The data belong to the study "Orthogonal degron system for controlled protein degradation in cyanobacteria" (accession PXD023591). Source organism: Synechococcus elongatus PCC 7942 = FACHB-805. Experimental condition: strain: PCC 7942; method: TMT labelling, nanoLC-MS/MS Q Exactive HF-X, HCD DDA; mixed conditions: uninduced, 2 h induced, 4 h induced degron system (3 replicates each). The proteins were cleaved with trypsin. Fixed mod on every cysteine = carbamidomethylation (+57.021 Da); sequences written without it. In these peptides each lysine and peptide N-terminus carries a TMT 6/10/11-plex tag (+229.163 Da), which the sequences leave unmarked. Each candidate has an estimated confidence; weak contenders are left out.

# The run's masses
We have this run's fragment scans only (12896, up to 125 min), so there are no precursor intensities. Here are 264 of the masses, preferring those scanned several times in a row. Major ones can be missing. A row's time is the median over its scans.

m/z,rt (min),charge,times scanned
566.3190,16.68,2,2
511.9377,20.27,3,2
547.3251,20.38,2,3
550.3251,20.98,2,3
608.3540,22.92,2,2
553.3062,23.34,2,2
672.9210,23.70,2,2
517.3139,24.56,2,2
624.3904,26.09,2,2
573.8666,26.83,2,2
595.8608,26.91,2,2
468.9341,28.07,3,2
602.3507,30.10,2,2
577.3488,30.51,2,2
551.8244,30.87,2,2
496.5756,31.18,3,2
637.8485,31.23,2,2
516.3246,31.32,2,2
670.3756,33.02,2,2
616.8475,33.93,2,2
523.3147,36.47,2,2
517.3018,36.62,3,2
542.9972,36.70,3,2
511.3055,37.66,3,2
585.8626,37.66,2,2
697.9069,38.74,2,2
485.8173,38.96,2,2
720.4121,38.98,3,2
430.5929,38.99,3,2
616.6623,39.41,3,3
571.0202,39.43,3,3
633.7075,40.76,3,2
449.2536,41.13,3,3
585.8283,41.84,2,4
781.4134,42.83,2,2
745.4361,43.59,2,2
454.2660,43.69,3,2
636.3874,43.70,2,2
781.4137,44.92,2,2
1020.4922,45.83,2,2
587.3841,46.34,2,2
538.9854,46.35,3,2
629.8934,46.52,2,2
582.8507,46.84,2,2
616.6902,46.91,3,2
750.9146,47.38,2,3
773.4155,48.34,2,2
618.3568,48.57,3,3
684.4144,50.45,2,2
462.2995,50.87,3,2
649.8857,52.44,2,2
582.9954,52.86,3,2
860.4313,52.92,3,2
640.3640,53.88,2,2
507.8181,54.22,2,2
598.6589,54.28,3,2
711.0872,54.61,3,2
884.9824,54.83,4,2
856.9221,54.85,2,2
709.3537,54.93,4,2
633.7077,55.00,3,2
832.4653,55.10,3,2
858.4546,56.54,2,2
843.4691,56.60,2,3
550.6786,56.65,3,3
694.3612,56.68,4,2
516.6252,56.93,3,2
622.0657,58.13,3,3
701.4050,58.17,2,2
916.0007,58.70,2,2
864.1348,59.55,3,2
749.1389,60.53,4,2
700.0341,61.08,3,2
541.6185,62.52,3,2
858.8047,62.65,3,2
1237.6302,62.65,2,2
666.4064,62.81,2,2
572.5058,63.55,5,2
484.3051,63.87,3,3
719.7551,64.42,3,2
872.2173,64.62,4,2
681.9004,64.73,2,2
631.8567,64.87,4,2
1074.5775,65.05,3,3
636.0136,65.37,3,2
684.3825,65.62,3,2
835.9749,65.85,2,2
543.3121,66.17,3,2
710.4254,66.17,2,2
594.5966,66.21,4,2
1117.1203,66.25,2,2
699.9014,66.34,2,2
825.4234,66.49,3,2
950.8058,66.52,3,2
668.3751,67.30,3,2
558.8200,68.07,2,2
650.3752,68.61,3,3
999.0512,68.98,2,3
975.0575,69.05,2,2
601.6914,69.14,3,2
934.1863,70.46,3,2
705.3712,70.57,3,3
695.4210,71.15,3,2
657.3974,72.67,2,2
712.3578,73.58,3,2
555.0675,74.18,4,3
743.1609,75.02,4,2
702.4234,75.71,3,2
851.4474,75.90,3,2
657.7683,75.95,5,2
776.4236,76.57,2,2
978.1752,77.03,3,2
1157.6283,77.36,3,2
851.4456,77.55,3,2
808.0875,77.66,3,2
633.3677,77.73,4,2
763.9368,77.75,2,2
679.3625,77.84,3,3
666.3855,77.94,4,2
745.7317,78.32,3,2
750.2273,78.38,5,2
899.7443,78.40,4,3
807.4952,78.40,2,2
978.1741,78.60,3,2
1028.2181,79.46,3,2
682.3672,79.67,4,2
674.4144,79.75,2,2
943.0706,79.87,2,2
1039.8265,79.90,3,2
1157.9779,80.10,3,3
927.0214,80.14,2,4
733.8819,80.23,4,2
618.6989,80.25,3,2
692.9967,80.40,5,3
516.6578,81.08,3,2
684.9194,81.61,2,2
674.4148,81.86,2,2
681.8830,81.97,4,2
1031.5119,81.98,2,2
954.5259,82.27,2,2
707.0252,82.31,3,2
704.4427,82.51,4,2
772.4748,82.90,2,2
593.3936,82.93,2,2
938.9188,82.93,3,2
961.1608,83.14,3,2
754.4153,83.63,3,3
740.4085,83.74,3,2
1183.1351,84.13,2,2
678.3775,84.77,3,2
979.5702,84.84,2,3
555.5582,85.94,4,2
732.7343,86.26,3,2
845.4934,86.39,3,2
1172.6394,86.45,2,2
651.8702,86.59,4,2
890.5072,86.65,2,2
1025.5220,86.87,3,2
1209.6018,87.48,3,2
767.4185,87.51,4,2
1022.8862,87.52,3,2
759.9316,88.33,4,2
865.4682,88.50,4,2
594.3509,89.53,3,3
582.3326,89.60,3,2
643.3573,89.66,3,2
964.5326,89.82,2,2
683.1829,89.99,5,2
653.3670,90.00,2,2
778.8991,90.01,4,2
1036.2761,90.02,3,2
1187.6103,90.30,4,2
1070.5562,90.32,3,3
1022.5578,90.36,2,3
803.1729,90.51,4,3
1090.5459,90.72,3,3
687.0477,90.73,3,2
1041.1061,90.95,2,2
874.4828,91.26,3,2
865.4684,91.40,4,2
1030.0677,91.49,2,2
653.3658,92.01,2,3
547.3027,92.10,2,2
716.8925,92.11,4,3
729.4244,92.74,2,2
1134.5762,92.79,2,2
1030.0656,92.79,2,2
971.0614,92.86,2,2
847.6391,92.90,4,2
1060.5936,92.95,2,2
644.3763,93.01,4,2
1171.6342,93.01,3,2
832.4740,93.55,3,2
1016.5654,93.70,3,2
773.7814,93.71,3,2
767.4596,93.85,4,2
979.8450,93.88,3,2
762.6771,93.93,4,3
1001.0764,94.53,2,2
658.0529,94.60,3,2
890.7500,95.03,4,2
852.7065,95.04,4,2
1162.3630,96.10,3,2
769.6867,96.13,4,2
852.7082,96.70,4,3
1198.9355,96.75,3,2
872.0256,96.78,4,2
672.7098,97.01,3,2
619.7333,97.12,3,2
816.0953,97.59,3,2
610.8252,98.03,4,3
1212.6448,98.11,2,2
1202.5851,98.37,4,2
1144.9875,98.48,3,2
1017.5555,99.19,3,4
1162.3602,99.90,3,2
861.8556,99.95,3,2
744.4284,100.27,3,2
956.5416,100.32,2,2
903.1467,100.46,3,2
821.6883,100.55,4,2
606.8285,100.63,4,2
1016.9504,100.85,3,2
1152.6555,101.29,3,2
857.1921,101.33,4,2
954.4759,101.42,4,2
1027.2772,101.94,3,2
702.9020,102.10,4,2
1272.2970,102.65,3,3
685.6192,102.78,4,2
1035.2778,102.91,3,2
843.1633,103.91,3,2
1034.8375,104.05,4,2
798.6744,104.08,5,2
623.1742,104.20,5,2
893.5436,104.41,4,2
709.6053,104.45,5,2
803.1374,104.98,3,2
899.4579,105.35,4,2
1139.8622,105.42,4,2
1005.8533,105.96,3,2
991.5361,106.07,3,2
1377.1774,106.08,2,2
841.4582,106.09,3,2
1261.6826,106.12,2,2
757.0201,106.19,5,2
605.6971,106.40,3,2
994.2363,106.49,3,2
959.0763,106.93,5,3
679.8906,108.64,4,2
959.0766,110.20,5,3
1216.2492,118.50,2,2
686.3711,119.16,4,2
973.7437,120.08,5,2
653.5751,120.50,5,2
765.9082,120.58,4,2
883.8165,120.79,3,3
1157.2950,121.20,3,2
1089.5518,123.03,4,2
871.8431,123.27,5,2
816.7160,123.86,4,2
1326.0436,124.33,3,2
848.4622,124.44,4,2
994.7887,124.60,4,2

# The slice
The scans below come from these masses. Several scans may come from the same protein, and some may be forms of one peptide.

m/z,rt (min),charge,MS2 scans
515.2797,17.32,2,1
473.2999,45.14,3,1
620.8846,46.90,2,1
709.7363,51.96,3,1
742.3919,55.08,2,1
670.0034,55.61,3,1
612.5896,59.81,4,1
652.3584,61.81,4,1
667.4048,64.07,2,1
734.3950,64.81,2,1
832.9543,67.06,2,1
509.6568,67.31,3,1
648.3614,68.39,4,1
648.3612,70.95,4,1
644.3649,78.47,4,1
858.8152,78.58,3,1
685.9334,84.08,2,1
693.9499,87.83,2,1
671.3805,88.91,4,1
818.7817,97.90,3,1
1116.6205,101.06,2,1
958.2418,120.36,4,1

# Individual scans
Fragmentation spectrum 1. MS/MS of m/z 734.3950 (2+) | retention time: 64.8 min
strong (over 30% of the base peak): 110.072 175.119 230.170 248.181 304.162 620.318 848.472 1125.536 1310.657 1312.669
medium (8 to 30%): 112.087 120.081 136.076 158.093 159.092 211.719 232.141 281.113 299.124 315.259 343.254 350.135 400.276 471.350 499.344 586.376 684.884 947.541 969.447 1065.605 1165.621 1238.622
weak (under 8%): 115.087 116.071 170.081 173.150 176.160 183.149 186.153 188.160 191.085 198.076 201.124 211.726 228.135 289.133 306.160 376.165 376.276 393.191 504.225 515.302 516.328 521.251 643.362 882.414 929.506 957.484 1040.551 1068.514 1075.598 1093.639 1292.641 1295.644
Ranked matches:
#1 IGVSFDVQSMR, 99%
From: FAD-dependent thymidylate synthase (Synpcc7942_1044, Q31PE5)
Matched peaks:
* 112.087 = immonium R-NH3
* 120.081 = immonium F
* 158.093 = y1-NH3
* 175.119 = y1
* 228.135 = internal-VQ
* 230.170 = intact tag
* 289.133 = y2-NH3
* 306.160 = y2
* 315.259 = a1
* 343.254 = b1
* 350.135 = internal-SFD
* 376.165 = y3-NH3
* 393.191 = y3
* 400.276 = b2
* 471.350 = a3
* 499.344 = b3
* 504.225 = y4-NH3
* 521.251 = y4
* 586.376 = b4
* 620.318 = y5
* 848.472 = b6
* 882.414 = y7
* 947.541 = b7
* 969.447 = y8
* 1068.514 = y9
* 1075.598 = b8
* 1125.536 = y10

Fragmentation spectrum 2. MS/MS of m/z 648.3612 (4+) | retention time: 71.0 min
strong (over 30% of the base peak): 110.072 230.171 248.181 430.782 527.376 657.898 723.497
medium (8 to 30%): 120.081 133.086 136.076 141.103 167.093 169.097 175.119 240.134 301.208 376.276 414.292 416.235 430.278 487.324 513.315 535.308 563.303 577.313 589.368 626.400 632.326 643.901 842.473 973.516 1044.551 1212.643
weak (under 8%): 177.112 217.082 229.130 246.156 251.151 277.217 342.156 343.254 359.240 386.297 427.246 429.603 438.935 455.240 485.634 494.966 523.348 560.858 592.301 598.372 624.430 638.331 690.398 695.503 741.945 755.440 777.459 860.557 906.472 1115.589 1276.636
Ranked matches:
#1 AIIPVHLFGHPAAMSEIM(+15.99)AIAR, 99%
From: Pleiotropic regulatory protein-like (Synpcc7942_0071, Q31S66)
Matched peaks:
* 110.072 = immonium H
* 120.081 = immonium F
* 141.103 = internal-PA-CO
* 169.097 = internal-PA
* 175.119 = y1
* 217.082 = internal-SE
* 229.130 = y2-NH3
* 230.171 = intact tag
* 240.134 = internal-PAA
* 246.156 = y2
* 251.151 = internal-HL
* 301.208 = b1
* 342.156 = internal-FGH
* 359.240 = y3
* 386.297 = a2
* 414.292 = b2
* 430.278 = y4
* 430.782 = b6 2+
* 438.935 = b10 3+
* 455.240 = internal-HLFG
* 487.324 = b7 2+
* 494.966 = b12 3+
* 513.315 = y5-CH4SO
* 527.376 = b3
* 560.858 = b8 2+
* 577.313 = y5
* 589.368 = b9 2+
* 624.430 = b4
* 626.400 = y6-CH4SO
* 657.898 = b10 2+
* 690.398 = y6
* 695.503 = a5
* 723.497 = b5
* 741.945 = b12 2+
* 755.440 = y7-CH4SO
* 777.459 = b13 2+
* 842.473 = y8-CH4SO
* 860.557 = b6
* 906.472 = y8
* 973.516 = y9-CH4SO
* 1044.551 = y10-CH4SO
* 1115.589 = y11-CH4SO
* 1212.643 = y12-CH4SO
* 1276.636 = y12

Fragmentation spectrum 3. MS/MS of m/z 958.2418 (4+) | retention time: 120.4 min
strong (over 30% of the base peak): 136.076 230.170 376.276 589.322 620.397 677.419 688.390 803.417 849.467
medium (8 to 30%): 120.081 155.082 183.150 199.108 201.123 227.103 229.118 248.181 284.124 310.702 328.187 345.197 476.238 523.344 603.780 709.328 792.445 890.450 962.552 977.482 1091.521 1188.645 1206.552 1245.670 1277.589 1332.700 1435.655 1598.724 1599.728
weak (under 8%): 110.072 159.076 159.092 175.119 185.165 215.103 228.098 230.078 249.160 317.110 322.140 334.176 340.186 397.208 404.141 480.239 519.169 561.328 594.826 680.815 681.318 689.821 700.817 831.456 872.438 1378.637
Ranked matches:
#1 DMIVDSSNDATGYIVDLLSGTTSGPELGDGPFK, 90%
From: Beta-lactamase class A catalytic domain-containing protein (Synpcc7942_0826, Q31Q11)
Matched peaks:
* 120.081 = immonium F
* 136.076 = immonium Y
* 155.082 = internal-GP
* 159.076 = internal-TG
* 199.108 = internal-PE-CO
* 201.123 = internal-LS
* 215.103 = internal-VD
* 227.103 = internal-PE
* 229.118 = internal-DL
* 230.078 = internal-ND
* 230.170 = intact tag
* 284.124 = internal-GPE
* 310.702 = y3 2+
* 317.110 = internal-SND
* 322.140 = internal-TGY
* 328.187 = internal-IVD
* 334.176 = internal-GYI
* 340.186 = internal-PEL
* 345.197 = b1
* 376.276 = y1
* 397.208 = internal-GPEL
* 404.141 = internal-DSSN
* 476.238 = b2
* 523.344 = y2
* 561.328 = a3
* 589.322 = b3
* 594.826 = y9 2+
* 620.397 = y3
* 677.419 = y4
* 688.390 = b4
* 792.445 = y5
* 803.417 = b5
* 831.456 = y6-H2O
* 849.467 = y6
* 872.438 = b6-H2O
* 890.450 = b6
* 962.552 = y7
* 977.482 = b7
* 1091.521 = b8
* 1188.645 = y9
* 1206.552 = b9
* 1245.670 = y10
* 1277.589 = b10
* 1332.700 = y11
* 1378.637 = b11
* 1435.655 = b12
* 1598.724 = b13
* 1599.728 = b13 13C

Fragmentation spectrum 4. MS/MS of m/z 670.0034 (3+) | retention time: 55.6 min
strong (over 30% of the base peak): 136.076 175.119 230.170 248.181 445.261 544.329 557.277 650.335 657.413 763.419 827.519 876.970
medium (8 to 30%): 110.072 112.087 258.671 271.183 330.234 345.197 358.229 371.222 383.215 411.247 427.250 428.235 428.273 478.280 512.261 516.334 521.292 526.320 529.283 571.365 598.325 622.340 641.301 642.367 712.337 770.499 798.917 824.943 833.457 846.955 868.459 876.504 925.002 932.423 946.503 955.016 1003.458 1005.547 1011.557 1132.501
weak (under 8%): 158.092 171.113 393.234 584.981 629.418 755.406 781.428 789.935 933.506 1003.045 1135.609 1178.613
Ranked matches:
#1 YQELLEAGYAEEHAR, 99%
From: FAD-dependent thymidylate synthase (Synpcc7942_1044, Q31PE5)
Matched peaks:
* 110.072 = immonium H
* 112.087 = immonium R-NH3
* 136.076 = immonium Y
* 158.092 = y1-NH3
* 175.119 = y1
* 230.170 = intact tag
* 383.215 = y3
* 393.234 = b1
* 512.261 = y4
* 521.292 = b2
* 622.340 = a3
* 641.301 = y5
* 650.335 = b3
* 712.337 = y6
* 763.419 = b4
* 876.504 = b5
* 932.423 = y8
* 1003.458 = y9
* 1005.547 = b6
* 1132.501 = y10
Apparently also in the isolation window: QSVILGVSSGLGRPEVEAELPRR, charge 4, m/z 670.38; its peaks: y3 428.273, b2 445.261, b3 544.329, b4 657.413, b5 770.499, b6 827.519

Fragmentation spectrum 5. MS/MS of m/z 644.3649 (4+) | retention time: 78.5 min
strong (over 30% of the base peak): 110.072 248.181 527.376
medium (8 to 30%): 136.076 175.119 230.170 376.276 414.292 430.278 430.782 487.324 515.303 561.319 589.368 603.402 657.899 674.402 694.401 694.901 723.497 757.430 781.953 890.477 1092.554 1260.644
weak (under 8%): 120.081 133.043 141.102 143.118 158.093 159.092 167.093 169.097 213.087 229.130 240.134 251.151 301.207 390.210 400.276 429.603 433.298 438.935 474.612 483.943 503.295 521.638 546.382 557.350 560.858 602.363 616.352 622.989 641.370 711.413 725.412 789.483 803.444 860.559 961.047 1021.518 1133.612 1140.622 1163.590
Relative to scan 2, the neutral mass is about 15.99 Da lighter. The peaks in common include that scan's b6 2+, b7 2+, b8 2+, b9 2+, b10 2+, b10 3+, y1 and y4. Shifted by that mass: that scan's y5 to 561.319, y6 to 674.402, y8 to 890.477, y12 to 1260.644.
Ranked matches:
#1 AIIPVHLFGHPAAMSEIMAIAR, 99%
From: Pleiotropic regulatory protein-like (Synpcc7942_0071, Q31S66)
Matched peaks:
* 110.072 = immonium H
* 120.081 = immonium F
* 141.102 = internal-PA-CO
* 158.093 = y1-NH3
* 169.097 = internal-PA
* 175.119 = y1
* 229.130 = y2-NH3
* 230.170 = intact tag
* 240.134 = internal-PAA
* 251.151 = internal-HL
* 301.207 = b1
* 414.292 = b2
* 430.278 = y4
* 430.782 = b6 2+
* 438.935 = b10 3+
* 487.324 = b7 2+
* 527.376 = b3
* 560.858 = b8 2+
* 561.319 = y5
* 589.368 = b9 2+
* 657.899 = b10 2+
* 674.402 = y6
* 723.497 = b5
* 803.444 = y7
* 860.559 = b6
* 890.477 = y8
* 1021.518 = y9
* 1092.554 = y10
* 1163.590 = y11
* 1260.644 = y12

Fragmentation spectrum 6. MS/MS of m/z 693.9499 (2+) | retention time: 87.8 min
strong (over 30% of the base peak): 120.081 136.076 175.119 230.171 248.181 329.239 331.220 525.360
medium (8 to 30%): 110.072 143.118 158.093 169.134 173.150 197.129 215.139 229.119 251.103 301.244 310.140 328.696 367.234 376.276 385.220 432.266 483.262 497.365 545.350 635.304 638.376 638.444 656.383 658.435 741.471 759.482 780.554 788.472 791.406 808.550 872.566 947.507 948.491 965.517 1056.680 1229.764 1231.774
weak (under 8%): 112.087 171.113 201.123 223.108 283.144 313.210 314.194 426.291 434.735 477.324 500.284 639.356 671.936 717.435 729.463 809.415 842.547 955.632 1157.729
Ranked matches:
#1 TTLLTLIGGLR, 99%
From: ATPase (Synpcc7942_0564, Q31QS3)
Matched peaks:
* 112.087 = immonium R-NH3
* 158.093 = y1-NH3
* 175.119 = y1
* 230.171 = intact tag
* 331.220 = b1
* 385.220 = y4-NH3
* 432.266 = b2
* 545.350 = b3
* 658.435 = b4
* 729.463 = y7
* 741.471 = b5-H2O
* 759.482 = b5
* 842.547 = y8
* 872.566 = b6
* 955.632 = y9
* 1056.680 = y10

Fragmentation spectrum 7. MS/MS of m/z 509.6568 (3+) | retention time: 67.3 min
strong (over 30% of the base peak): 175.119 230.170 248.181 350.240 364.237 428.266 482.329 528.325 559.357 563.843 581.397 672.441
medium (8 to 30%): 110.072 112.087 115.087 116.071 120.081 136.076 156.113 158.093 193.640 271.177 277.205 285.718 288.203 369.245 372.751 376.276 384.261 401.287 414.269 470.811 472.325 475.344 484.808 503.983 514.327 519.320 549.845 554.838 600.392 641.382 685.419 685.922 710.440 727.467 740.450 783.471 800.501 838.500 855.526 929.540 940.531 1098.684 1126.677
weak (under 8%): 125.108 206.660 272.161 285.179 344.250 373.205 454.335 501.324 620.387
Ranked matches:
#1 RLVEQLSAILR, 99%
From: Exopolyphosphatase (Synpcc7942_1965, Q31LS4)
Matched peaks:
* 112.087 = immonium R-NH3
* 158.093 = y1-NH3
* 175.119 = y1
* 193.640 = b1 2+
* 230.170 = intact tag
* 271.177 = y2-NH3
* 272.161 = internal-LSA
* 288.203 = y2
* 364.237 = b4 2+
* 384.261 = y3-NH3
* 401.287 = y3
* 428.266 = b5 2+
* 472.325 = y4
* 482.329 = b2-NH3
* 484.808 = b6 2+
* 503.983 = precursor-NH3 3+
* 519.320 = b7-H2O 2+
* 528.325 = b7 2+
* 554.838 = b8-H2O 2+
* 559.357 = y5
* 563.843 = b8 2+
* 581.397 = b3-NH3
* 620.387 = b9 2+
* 672.441 = y6
* 710.440 = b4-NH3
* 727.467 = b4
* 783.471 = y7-NH3
* 800.501 = y7
* 838.500 = b5-NH3
* 855.526 = b5
* 929.540 = y8
* 1098.684 = a8
* 1126.677 = b8

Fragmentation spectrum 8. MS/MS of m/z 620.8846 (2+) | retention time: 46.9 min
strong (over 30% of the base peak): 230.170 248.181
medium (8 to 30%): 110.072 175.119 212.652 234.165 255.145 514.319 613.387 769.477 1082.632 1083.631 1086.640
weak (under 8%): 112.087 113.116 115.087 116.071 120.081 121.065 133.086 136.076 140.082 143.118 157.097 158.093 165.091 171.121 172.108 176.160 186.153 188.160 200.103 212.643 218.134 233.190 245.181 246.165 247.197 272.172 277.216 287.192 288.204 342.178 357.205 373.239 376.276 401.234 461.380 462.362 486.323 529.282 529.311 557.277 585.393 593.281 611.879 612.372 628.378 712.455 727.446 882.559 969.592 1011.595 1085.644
Ranked matches:
#1 GNLVVGISPR, 99%
From: Methyltransferase domain-containing protein (Synpcc7942_1888, Q31M01)
Matched peaks:
* 112.087 = immonium R-NH3
* 158.093 = y1-NH3
* 175.119 = y1
* 230.170 = intact tag
* 255.145 = y2-NH3
* 272.172 = y2
* 287.192 = b1
* 342.178 = y3-NH3
* 373.239 = a2
* 401.234 = b2
* 486.323 = a3
* 514.319 = b3
* 529.311 = y5
* 585.393 = a4
* 611.879 = precursor-H2O 2+
* 612.372 = precursor-NH3 2+
* 613.387 = b4
* 628.378 = y6
* 712.455 = b5
* 727.446 = y7
* 769.477 = b6
* 882.559 = b7
* 969.592 = b8

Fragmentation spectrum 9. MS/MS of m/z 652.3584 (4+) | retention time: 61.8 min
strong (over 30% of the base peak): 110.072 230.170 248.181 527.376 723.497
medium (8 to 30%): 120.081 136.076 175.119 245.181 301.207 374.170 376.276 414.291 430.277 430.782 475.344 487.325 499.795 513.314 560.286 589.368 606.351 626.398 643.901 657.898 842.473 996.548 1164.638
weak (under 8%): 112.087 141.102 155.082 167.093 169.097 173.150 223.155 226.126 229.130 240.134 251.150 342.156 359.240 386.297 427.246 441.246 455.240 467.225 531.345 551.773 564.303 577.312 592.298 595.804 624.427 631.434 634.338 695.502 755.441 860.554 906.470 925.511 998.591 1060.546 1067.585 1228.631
Against scan 2, this peptide measures about 15.99 Da heavier. Shared peaks include that scan's b7 2+, b9 2+, b10 2+, y1, y3, y4, y5 and y8.
Ranked matches:
#1 AIIPVHLFGHPAAM(+15.99)SEIM(+15.99)AIAR, 99%
From: Pleiotropic regulatory protein-like (Synpcc7942_0071, Q31S66)
Matched peaks:
* 110.072 = immonium H
* 112.087 = immonium R-NH3
* 120.081 = immonium F
* 141.102 = internal-PA-CO
* 169.097 = internal-PA
* 175.119 = y1
* 223.155 = internal-HL-CO
* 229.130 = y2-NH3
* 230.170 = intact tag
* 240.134 = internal-PAA
* 251.150 = internal-HL
* 301.207 = b1
* 342.156 = internal-FGH
* 359.240 = y3
* 386.297 = a2
* 414.291 = b2
* 430.277 = y4
* 430.782 = b6 2+
* 455.240 = internal-HLFG
* 487.325 = b7 2+
* 513.314 = y5-CH4SO
* 527.376 = b3
* 560.286 = y5-NH3
* 577.312 = y5
* 589.368 = b9 2+
* 624.427 = b4
* 626.398 = y6-CH4SO
* 657.898 = b10 2+
* 695.502 = a5
* 723.497 = b5
* 755.441 = y7-CH4SO
* 842.473 = y8-CH4SO
* 860.554 = b6
* 906.470 = y8
* 1060.546 = y10-CH4SO
* 1228.631 = y12-CH4SO

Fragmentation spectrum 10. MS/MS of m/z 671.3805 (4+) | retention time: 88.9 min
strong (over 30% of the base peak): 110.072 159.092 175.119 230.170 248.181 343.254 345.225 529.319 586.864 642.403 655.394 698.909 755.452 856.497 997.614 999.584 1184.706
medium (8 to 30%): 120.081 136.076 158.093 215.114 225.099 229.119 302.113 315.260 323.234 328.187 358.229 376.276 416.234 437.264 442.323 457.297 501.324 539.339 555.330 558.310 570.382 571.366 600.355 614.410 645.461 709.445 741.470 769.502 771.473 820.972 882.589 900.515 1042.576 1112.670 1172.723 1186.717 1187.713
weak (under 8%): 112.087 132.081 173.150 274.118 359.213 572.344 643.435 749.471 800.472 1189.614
Ranked matches:
#1 EGLIVDWMLSHGLIEDKLR, 99%
From: Exopolyphosphatase (Synpcc7942_1965, Q31LS4)
Matched peaks:
* 110.072 = immonium H
* 112.087 = immonium R-NH3
* 158.093 = y1-NH3
* 159.092 = immonium W
* 175.119 = y1
* 225.099 = internal-SH
* 230.170 = intact tag
* 274.118 = internal-DW-CO
* 302.113 = internal-DW
* 323.234 = y3 2+
* 328.187 = internal-IVD
* 359.213 = b1
* 416.234 = b2
* 437.264 = y9 3+
* 501.324 = a3
* 529.319 = b3
* 586.864 = y8 2+
* 614.410 = a4
* 642.403 = b4
* 645.461 = y3
* 655.394 = y9 2+
* 698.909 = y10 2+
* 741.470 = b5
* 755.452 = y11 2+
* 820.972 = y12 2+
* 856.497 = b6
* 1042.576 = b7
* 1172.723 = y8
Apparently also in the isolation window: LVEVVLDLGR, charge 2, m/z 671.42; its peaks: y3 345.225, b2 442.323, b3 571.366, b5 769.502, y7 771.473, b6 882.589, y8 900.515, b7 997.614, y9 999.584

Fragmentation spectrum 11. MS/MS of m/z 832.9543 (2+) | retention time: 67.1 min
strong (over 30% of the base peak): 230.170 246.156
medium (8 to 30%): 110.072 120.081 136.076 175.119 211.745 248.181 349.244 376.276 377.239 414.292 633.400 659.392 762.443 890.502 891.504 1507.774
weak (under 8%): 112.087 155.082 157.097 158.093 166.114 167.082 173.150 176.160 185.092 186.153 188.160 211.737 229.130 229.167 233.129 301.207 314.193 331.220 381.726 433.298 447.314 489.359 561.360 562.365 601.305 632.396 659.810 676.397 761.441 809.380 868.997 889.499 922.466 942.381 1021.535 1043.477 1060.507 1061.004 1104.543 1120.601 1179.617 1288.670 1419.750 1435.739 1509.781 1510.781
Ranked matches:
#1 FGSQCIVVAIDAR, 99%
From: Imidazole glycerol phosphate synthase subunit HisF (hisF, Q5N0H4)
Matched peaks:
* 112.087 = immonium R-NH3
* 120.081 = immonium F
* 158.093 = y1-NH3
* 175.119 = y1
* 229.130 = y2-NH3
* 230.170 = intact tag
* 246.156 = y2
* 349.244 = a1
* 377.239 = b1
* 809.380 = b5
* 922.466 = b6
* 1021.535 = b7
* 1120.601 = b8
* 1288.670 = y12
* 1419.750 = b11

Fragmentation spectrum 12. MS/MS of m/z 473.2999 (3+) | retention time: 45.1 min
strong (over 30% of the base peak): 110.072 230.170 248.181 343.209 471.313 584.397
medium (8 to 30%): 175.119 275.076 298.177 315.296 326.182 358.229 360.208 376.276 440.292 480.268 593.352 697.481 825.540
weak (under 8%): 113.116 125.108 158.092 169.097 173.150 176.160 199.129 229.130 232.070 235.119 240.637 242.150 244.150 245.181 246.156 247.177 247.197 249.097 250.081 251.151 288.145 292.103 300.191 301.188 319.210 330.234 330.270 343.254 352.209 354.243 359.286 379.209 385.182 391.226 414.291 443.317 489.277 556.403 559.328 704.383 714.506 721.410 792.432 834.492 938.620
Ranked matches:
#1 QLLLQLHPAR, 99%
From: Exopolyphosphatase (Synpcc7942_1965, Q31LS4)
Matched peaks:
* 110.072 = immonium H
* 158.092 = y1-NH3
* 169.097 = internal-PA
* 175.119 = y1
* 229.130 = y2-NH3
* 230.170 = intact tag
* 235.119 = internal-HP
* 240.637 = y4 2+
* 242.150 = internal-LQ
* 246.156 = y2
* 251.151 = internal-LH
* 326.182 = y3-NH3
* 330.234 = a1
* 343.209 = y3
* 358.229 = b1
* 379.209 = internal-QLH
* 443.317 = a2
* 471.313 = b2
* 480.268 = y4
* 556.403 = a3
* 584.397 = b3
* 593.352 = y5
* 697.481 = b4
* 704.383 = y6-NH3
* 721.410 = y6
* 825.540 = b5
* 834.492 = y7
* 938.620 = b6

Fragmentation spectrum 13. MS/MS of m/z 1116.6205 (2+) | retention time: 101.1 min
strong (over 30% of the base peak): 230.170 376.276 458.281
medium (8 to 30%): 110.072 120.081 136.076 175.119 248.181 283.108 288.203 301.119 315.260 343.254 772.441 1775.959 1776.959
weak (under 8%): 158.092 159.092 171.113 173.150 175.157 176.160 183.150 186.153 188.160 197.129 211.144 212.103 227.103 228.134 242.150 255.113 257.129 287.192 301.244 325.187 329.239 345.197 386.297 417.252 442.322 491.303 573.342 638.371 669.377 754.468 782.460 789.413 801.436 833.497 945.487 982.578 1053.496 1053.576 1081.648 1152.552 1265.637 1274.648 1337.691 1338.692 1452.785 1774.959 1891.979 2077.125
Ranked matches:
#1 IDPNLITQSGMGELFVIR, 90%
From: Carbonic anhydrase (ccaA, P27134)
Matched peaks:
* 120.081 = immonium F
* 158.092 = y1-NH3
* 175.119 = y1
* 230.170 = intact tag
* 288.203 = y2
* 315.260 = a1
* 325.187 = internal-PNL
* 343.254 = b1
* 458.281 = b2
* 669.377 = b4
* 754.468 = a5
* 782.460 = b5
* 945.487 = y17 2+
* 1337.691 = y12
* 1774.959 = y16

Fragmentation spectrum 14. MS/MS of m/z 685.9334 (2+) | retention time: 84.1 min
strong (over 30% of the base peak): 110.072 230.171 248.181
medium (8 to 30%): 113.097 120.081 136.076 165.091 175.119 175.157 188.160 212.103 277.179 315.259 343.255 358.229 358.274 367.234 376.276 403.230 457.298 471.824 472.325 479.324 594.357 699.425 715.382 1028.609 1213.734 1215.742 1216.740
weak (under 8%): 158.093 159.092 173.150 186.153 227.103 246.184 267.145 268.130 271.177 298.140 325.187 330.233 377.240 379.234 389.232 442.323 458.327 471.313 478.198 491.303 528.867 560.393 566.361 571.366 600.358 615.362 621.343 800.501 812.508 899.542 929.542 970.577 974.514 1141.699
Compared with scan 7, this peptide measures about 156.10 Da lighter. Recurring here: scan 7's y1, y4, y7 and y8. Shifted by that mass: scan 7's b4 to 571.366 (b3 here), b5 to 699.425 (b4 here), b8 to 970.577 (b7 here).
Ranked matches:
#1 LVEQLSAILR, 99%
From: Exopolyphosphatase (Synpcc7942_1965, Q31LS4)
Matched peaks:
* 158.093 = y1-NH3
* 175.119 = y1
* 230.171 = intact tag
* 271.177 = y2-NH3
* 315.259 = a1
* 343.255 = b1
* 442.323 = b2
* 472.325 = y4
* 571.366 = b3
* 699.425 = b4
* 800.501 = y7
* 812.508 = b5
* 899.542 = b6
* 929.542 = y8
* 970.577 = b7
* 1028.609 = y9

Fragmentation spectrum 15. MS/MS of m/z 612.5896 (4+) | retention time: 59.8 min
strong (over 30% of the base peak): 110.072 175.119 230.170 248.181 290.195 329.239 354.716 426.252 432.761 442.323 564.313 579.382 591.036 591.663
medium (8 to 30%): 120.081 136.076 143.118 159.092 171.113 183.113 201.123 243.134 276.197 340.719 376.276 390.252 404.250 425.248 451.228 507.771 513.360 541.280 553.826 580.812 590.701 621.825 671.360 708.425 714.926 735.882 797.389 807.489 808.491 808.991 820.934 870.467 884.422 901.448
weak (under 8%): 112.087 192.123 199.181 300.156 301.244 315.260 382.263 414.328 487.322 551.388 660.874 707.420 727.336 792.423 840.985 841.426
Ranked matches:
#1 VIHEVGLEVDLISGPEEARR, 99%
From: Exopolyphosphatase (Synpcc7942_1965, Q31LS4)
Matched peaks:
* 110.072 = immonium H
* 112.087 = immonium R-NH3
* 143.118 = internal-GL-CO
* 171.113 = internal-GL
* 175.119 = y1
* 183.113 = internal-IS-H2O
* 201.123 = internal-IS
* 230.170 = intact tag
* 243.134 = internal-LE
* 290.195 = b3 2+
* 300.156 = internal-GLE
* 301.244 = a1
* 329.239 = b1
* 354.716 = b4 2+
* 404.250 = b5 2+
* 414.328 = a2
* 432.761 = b6 2+
* 442.323 = b2
* 451.228 = y8 2+
* 507.771 = y9 2+
* 551.388 = a3
* 553.826 = b8 2+
* 564.313 = y10 2+
* 579.382 = b3
* 621.825 = y11 2+
* 660.874 = b10 2+
* 671.360 = y12 2+
* 708.425 = b4
* 735.882 = y13 2+
* 792.423 = y14 2+
* 797.389 = y7-NH3
* 807.489 = b5
* 808.491 = b5 13C
* 820.934 = y15 2+
* 870.467 = y16 2+
* 884.422 = y8-NH3
* 901.448 = y8

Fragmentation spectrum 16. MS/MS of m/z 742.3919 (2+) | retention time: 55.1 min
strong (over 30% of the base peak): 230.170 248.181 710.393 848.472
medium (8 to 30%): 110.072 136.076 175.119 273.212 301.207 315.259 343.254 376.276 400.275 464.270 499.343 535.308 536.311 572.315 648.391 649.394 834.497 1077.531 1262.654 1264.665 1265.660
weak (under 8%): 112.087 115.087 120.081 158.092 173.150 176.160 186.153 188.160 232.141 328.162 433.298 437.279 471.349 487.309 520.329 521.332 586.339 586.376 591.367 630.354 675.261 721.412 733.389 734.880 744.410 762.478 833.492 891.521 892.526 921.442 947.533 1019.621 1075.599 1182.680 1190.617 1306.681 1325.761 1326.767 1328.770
Relative to scan 1, this peptide measures about 15.99 Da heavier. Shared peaks include that scan's b1, b2, b3, b4, b6, b7, b8 and y1.
Ranked matches:
#1 IGVSFDVQSM(+15.99)R, 99%
From: FAD-dependent thymidylate synthase (Synpcc7942_1044, Q31PE5)
Matched peaks:
* 112.087 = immonium R-NH3
* 120.081 = immonium F
* 158.092 = y1-NH3
* 175.119 = y1
* 230.170 = intact tag
* 315.259 = a1
* 343.254 = b1
* 400.275 = b2
* 471.349 = a3
* 499.343 = b3
* 572.315 = y5-CH4SO
* 586.376 = b4
* 710.393 = precursor-CH4SO 2+
* 733.389 = precursor-H2O 2+
* 848.472 = b6
* 921.442 = y8-CH4SO
* 947.533 = b7
* 1075.599 = b8
* 1077.531 = y10-CH4SO
Apparently also in the isolation window: AYAIIEASGK, charge 2, m/z 740.94; its peaks: y1 376.276, y2 433.298, b2 464.270, y3 520.329, b3 535.308, y4 591.367, b4 648.391, y6 833.492

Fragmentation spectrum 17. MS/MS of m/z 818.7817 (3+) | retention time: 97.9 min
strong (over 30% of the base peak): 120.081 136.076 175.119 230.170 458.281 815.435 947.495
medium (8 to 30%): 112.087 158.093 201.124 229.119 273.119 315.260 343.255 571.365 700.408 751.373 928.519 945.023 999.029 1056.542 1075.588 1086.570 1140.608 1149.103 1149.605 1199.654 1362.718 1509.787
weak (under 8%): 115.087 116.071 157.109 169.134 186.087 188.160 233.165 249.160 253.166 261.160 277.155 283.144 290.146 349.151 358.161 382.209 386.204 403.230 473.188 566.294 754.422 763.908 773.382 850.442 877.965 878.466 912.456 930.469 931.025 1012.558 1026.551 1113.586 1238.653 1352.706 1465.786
Ranked matches:
#1 IDLEDIFYLRPVGQYLDR, 99%
From: FAD-dependent thymidylate synthase (Synpcc7942_1044, Q31PE5)
Matched peaks:
* 112.087 = immonium R-NH3
* 120.081 = immonium F
* 136.076 = immonium Y
* 157.109 = y1-H2O
* 158.093 = y1-NH3
* 175.119 = y1
* 186.087 = internal-GQ
* 201.124 = internal-DL-CO
* 229.119 = internal-DL
* 230.170 = intact tag
* 233.165 = internal-IF-CO
* 249.160 = internal-YL-CO
* 261.160 = internal-IF
* 273.119 = y2-NH3
* 277.155 = internal-YL
* 290.146 = y2
* 315.260 = a1
* 343.255 = b1
* 349.151 = internal-GQY
* 358.161 = internal-DLE
* 382.209 = internal-PVGQ
* 386.204 = y3-NH3
* 403.230 = y3
* 458.281 = b2
* 473.188 = internal-DLED
* 566.294 = y4
* 571.365 = b3
* 700.408 = b4
* 751.373 = y6
* 754.422 = b10 2+
* 763.908 = y12 2+
* 815.435 = b5
* 850.442 = y7
* 877.965 = y14 2+
* 878.466 = y14 2+ 13C
* 928.519 = b6
* 930.469 = y8-NH3
* 945.023 = b14 2+
* 947.495 = y8
* 999.029 = y16 2+
* 1026.551 = b15 2+
* 1056.542 = y17 2+
* 1075.588 = b7
* 1086.570 = y9-NH3
* 1140.608 = b17 2+
* 1199.654 = y10-NH3
* 1238.653 = b8
* 1362.718 = y11-NH3
* 1509.787 = y12-NH3

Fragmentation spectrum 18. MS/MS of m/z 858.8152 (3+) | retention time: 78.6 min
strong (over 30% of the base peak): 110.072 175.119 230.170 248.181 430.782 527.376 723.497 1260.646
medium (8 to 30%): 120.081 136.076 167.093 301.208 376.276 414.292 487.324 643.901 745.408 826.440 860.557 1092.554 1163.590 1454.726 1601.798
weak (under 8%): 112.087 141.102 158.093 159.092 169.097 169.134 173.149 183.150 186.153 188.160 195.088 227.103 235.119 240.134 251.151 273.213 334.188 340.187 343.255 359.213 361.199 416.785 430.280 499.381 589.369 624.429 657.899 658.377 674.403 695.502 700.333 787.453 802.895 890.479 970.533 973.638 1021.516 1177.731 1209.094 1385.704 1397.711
Same neutral mass as scan 5, at another charge and at about the same time. Shared peaks include scan 5's y1, y4, y6, y8, y9, y10, y11 and y12.
Ranked matches:
#1 AIIPVHLFGHPAAMSEIMAIAR, 99%
From: Pleiotropic regulatory protein-like (Synpcc7942_0071, Q31S66)
Matched peaks:
* 110.072 = immonium H
* 112.087 = immonium R-NH3
* 120.081 = immonium F
* 141.102 = internal-PA-CO
* 158.093 = y1-NH3
* 167.093 = internal-GH-CO
* 169.097 = internal-PA
* 175.119 = y1
* 195.088 = internal-GH
* 230.170 = intact tag
* 235.119 = internal-HP
* 240.134 = internal-PAA
* 251.151 = internal-HL
* 273.213 = a1
* 301.208 = b1
* 334.188 = internal-PVH
* 414.292 = b2
* 430.280 = y4
* 430.782 = b6 2+
* 487.324 = b7 2+
* 499.381 = a3
* 527.376 = b3
* 589.369 = b9 2+
* 624.429 = b4
* 657.899 = b10 2+
* 674.403 = y6
* 695.502 = a5
* 723.497 = b5
* 860.557 = b6
* 890.479 = y8
* 973.638 = b7
* 1021.516 = y9
* 1092.554 = y10
* 1163.590 = y11
* 1177.731 = b9
* 1260.646 = y12
* 1397.711 = y13
* 1454.726 = y14
* 1601.798 = y15

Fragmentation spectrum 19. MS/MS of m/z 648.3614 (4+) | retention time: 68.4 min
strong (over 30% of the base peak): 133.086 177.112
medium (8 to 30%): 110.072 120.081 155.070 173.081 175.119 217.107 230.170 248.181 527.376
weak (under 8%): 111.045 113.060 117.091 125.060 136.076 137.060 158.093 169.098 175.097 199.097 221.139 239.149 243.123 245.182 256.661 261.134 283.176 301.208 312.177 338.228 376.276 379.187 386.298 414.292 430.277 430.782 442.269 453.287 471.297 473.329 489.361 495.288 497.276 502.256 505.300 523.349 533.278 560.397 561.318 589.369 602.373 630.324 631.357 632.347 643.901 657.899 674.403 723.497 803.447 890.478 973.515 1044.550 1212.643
The same precursor as scan 2, but 3 min earlier. A modification may sit on another residue here, which would move the fragments between the two sites. Recurring here: that scan's b2, b3, b5, b6 2+, b9 2+, b10 2+, y1 and y4.
Ranked matches:
#1 AIIPVHLFGHPAAM(+15.99)SEIMAIAR, 99%
From: Pleiotropic regulatory protein-like (Synpcc7942_0071, Q31S66)
Matched peaks:
* 110.072 = immonium H
* 120.081 = immonium F
* 158.093 = y1-NH3
* 175.119 = y1
* 230.170 = intact tag
* 301.208 = b1
* 386.298 = a2
* 414.292 = b2
* 430.277 = y4
* 430.782 = b6 2+
* 527.376 = b3
* 561.318 = y5
* 589.369 = b9 2+
* 657.899 = b10 2+
* 674.403 = y6
* 723.497 = b5
* 803.447 = y7
* 890.478 = y8
* 973.515 = y9-CH4SO
* 1044.550 = y10-CH4SO
* 1212.643 = y12-CH4SO

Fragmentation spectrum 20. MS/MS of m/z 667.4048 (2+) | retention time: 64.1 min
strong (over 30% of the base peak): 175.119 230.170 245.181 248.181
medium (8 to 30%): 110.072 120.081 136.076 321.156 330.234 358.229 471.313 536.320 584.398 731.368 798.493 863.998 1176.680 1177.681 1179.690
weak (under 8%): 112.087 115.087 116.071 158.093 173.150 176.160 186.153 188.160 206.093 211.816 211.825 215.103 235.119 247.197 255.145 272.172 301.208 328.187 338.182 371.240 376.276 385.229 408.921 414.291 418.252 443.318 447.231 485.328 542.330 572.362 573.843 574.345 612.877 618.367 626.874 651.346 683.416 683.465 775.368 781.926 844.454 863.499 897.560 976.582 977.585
Ranked matches:
#1 QILVDVVYR, 99%
From: Imidazole glycerol phosphate synthase subunit HisF (hisF, Q5N0H4)
Matched peaks:
* 112.087 = immonium R-NH3
* 136.076 = immonium Y
* 158.093 = y1-NH3
* 175.119 = y1
* 230.170 = intact tag
* 321.156 = y2-NH3
* 328.187 = internal-LVD
* 330.234 = a1
* 338.182 = y2
* 358.229 = b1
* 443.318 = a2
* 471.313 = b2
* 536.320 = y4
* 584.398 = b3
* 651.346 = y5
* 683.465 = b4
* 798.493 = b5
* 863.499 = y7
* 897.560 = b6
* 976.582 = y8
* 977.585 = y8 13C

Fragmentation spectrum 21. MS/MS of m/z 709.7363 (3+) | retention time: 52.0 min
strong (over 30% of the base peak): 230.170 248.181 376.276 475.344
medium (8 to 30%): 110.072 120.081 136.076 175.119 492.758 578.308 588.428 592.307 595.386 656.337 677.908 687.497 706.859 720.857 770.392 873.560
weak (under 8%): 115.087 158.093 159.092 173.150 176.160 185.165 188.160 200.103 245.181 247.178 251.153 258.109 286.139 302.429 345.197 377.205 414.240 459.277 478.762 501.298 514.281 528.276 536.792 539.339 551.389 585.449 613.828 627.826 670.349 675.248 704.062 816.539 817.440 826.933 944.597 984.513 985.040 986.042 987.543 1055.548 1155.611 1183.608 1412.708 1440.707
Ranked matches:
#1 DRWPAEAQAGEVIVK, 99%
From: FAD-dependent thymidylate synthase (Synpcc7942_1044, Q31PE5)
Matched peaks:
* 159.092 = immonium W
* 200.103 = internal-AQ
* 230.170 = intact tag
* 251.153 = b2 2+
* 258.109 = internal-AGE
* 286.139 = internal-GEV
* 345.197 = b1
* 376.276 = y1
* 475.344 = y2
* 492.758 = b6 2+
* 501.298 = b2
* 528.276 = b7 2+
* 588.428 = y3
* 592.307 = b8 2+
* 627.826 = b9 2+
* 656.337 = b10 2+
* 670.349 = b3-NH3
* 687.497 = y4
* 704.062 = precursor-NH3 3+
* 720.857 = b11 2+
* 770.392 = b12 2+
* 816.539 = y5
* 826.933 = b13 2+
* 873.560 = y6
* 944.597 = y7
* 984.513 = b6
* 1055.548 = b7
* 1155.611 = a8
* 1183.608 = b8
* 1412.708 = a11
* 1440.707 = b11

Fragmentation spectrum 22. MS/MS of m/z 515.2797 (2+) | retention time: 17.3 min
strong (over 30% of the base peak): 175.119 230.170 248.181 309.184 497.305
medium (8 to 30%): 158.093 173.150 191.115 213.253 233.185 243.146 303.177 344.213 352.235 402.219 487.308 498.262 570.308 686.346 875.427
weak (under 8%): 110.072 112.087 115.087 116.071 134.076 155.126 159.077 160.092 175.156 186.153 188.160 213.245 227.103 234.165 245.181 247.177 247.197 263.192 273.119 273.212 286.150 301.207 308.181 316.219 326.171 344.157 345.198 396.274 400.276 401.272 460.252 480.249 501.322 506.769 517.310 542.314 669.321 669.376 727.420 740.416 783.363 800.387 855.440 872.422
Ranked matches:
#1 NPEVADR, 99%
From: Pleiotropic regulatory protein-like (Synpcc7942_0071, Q31S66)
Matched peaks:
* 112.087 = immonium R-NH3
* 158.093 = y1-NH3
* 175.119 = y1
* 230.170 = intact tag
* 273.119 = y2-NH3
* 316.219 = a1
* 326.171 = internal-PEV
* 344.157 = y3-NH3
* 344.213 = b1
* 460.252 = y4
* 506.769 = precursor-NH3 2+
* 542.314 = a3
* 570.308 = b3
* 669.321 = y6-NH3
* 669.376 = b4
* 686.346 = y6
* 740.416 = b5
* 855.440 = b6

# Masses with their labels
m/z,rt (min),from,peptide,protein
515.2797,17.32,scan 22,NPEVADR,Pleiotropic regulatory protein-like (Q31S66)
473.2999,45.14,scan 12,QLLLQLHPAR,Exopolyphosphatase (Q31LS4)
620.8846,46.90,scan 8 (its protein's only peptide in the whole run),GNLVVGISPR,Methyltransferase domain-containing protein (Q31M01) (rests on one peptide)
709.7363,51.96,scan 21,DRWPAEAQAGEVIVK,FAD-dependent thymidylate synthase (Q31PE5)
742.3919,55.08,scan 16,IGVSFDVQSM(+15.99)R,FAD-dependent thymidylate synthase (Q31PE5)
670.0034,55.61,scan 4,YQELLEAGYAEEHAR,FAD-dependent thymidylate synthase (Q31PE5)
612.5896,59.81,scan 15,VIHEVGLEVDLISGPEEARR,Exopolyphosphatase (Q31LS4)
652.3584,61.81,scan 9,AIIPVHLFGHPAAM(+15.99)SEIM(+15.99)AIAR,Pleiotropic regulatory protein-like (Q31S66)
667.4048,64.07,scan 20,QILVDVVYR,hisF
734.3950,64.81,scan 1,IGVSFDVQSMR,FAD-dependent thymidylate synthase (Q31PE5)
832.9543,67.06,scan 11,FGSQCIVVAIDAR,hisF
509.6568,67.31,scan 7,RLVEQLSAILR,Exopolyphosphatase (Q31LS4)
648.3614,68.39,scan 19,AIIPVHLFGHPAAM(+15.99)SEIMAIAR,Pleiotropic regulatory protein-like (Q31S66)
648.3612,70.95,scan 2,AIIPVHLFGHPAAMSEIM(+15.99)AIAR,Pleiotropic regulatory protein-like (Q31S66)
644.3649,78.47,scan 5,AIIPVHLFGHPAAMSEIMAIAR,Pleiotropic regulatory protein-like (Q31S66)
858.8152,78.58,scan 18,AIIPVHLFGHPAAMSEIMAIAR,Pleiotropic regulatory protein-like (Q31S66)
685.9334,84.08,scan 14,LVEQLSAILR,Exopolyphosphatase (Q31LS4)
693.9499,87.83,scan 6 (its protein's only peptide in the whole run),TTLLTLIGGLR,ATPase (Q31QS3) (rests on one peptide)
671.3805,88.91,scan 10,EGLIVDWMLSHGLIEDKLR,Exopolyphosphatase (Q31LS4)
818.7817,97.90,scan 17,IDLEDIFYLRPVGQYLDR,FAD-dependent thymidylate synthase (Q31PE5)
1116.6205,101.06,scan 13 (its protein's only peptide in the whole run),IDPNLITQSGMGELFVIR,ccaA (rests on one peptide)
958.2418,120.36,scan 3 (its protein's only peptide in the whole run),DMIVDSSNDATGYIVDLLSGTTSGPELGDGPFK,Beta-lactamase class A catalytic domain-containing protein (Q31Q11) (rests on one peptide)

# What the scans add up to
- Scans 1, 4, 16, 17 and 21: 4 peptides of FAD-dependent thymidylate synthase (Synpcc7942_1044, Q31PE5). These scans cover residues 37-51, 89-99, 113-130 and 156-170 of its 240 residues.
- Scans 2, 5, 9, 18, 19 and 22: 2 peptides of Pleiotropic regulatory protein-like (Synpcc7942_0071, Q31S66). These scans cover residues 136-157 and 210-216 of its 399 residues.
- Scans 7, 10, 12, 14 and 15: 5 peptides of Exopolyphosphatase (Synpcc7942_1965, Q31LS4). These scans cover residues 117-136, 323-341, 465-475 and 501-510 of its 549 residues.
- Scans 11 and 20: 2 peptides of Imidazole glycerol phosphate synthase subunit HisF (hisF, Q5N0H4). These scans cover residues 60-68 and 120-132 of its 255 residues.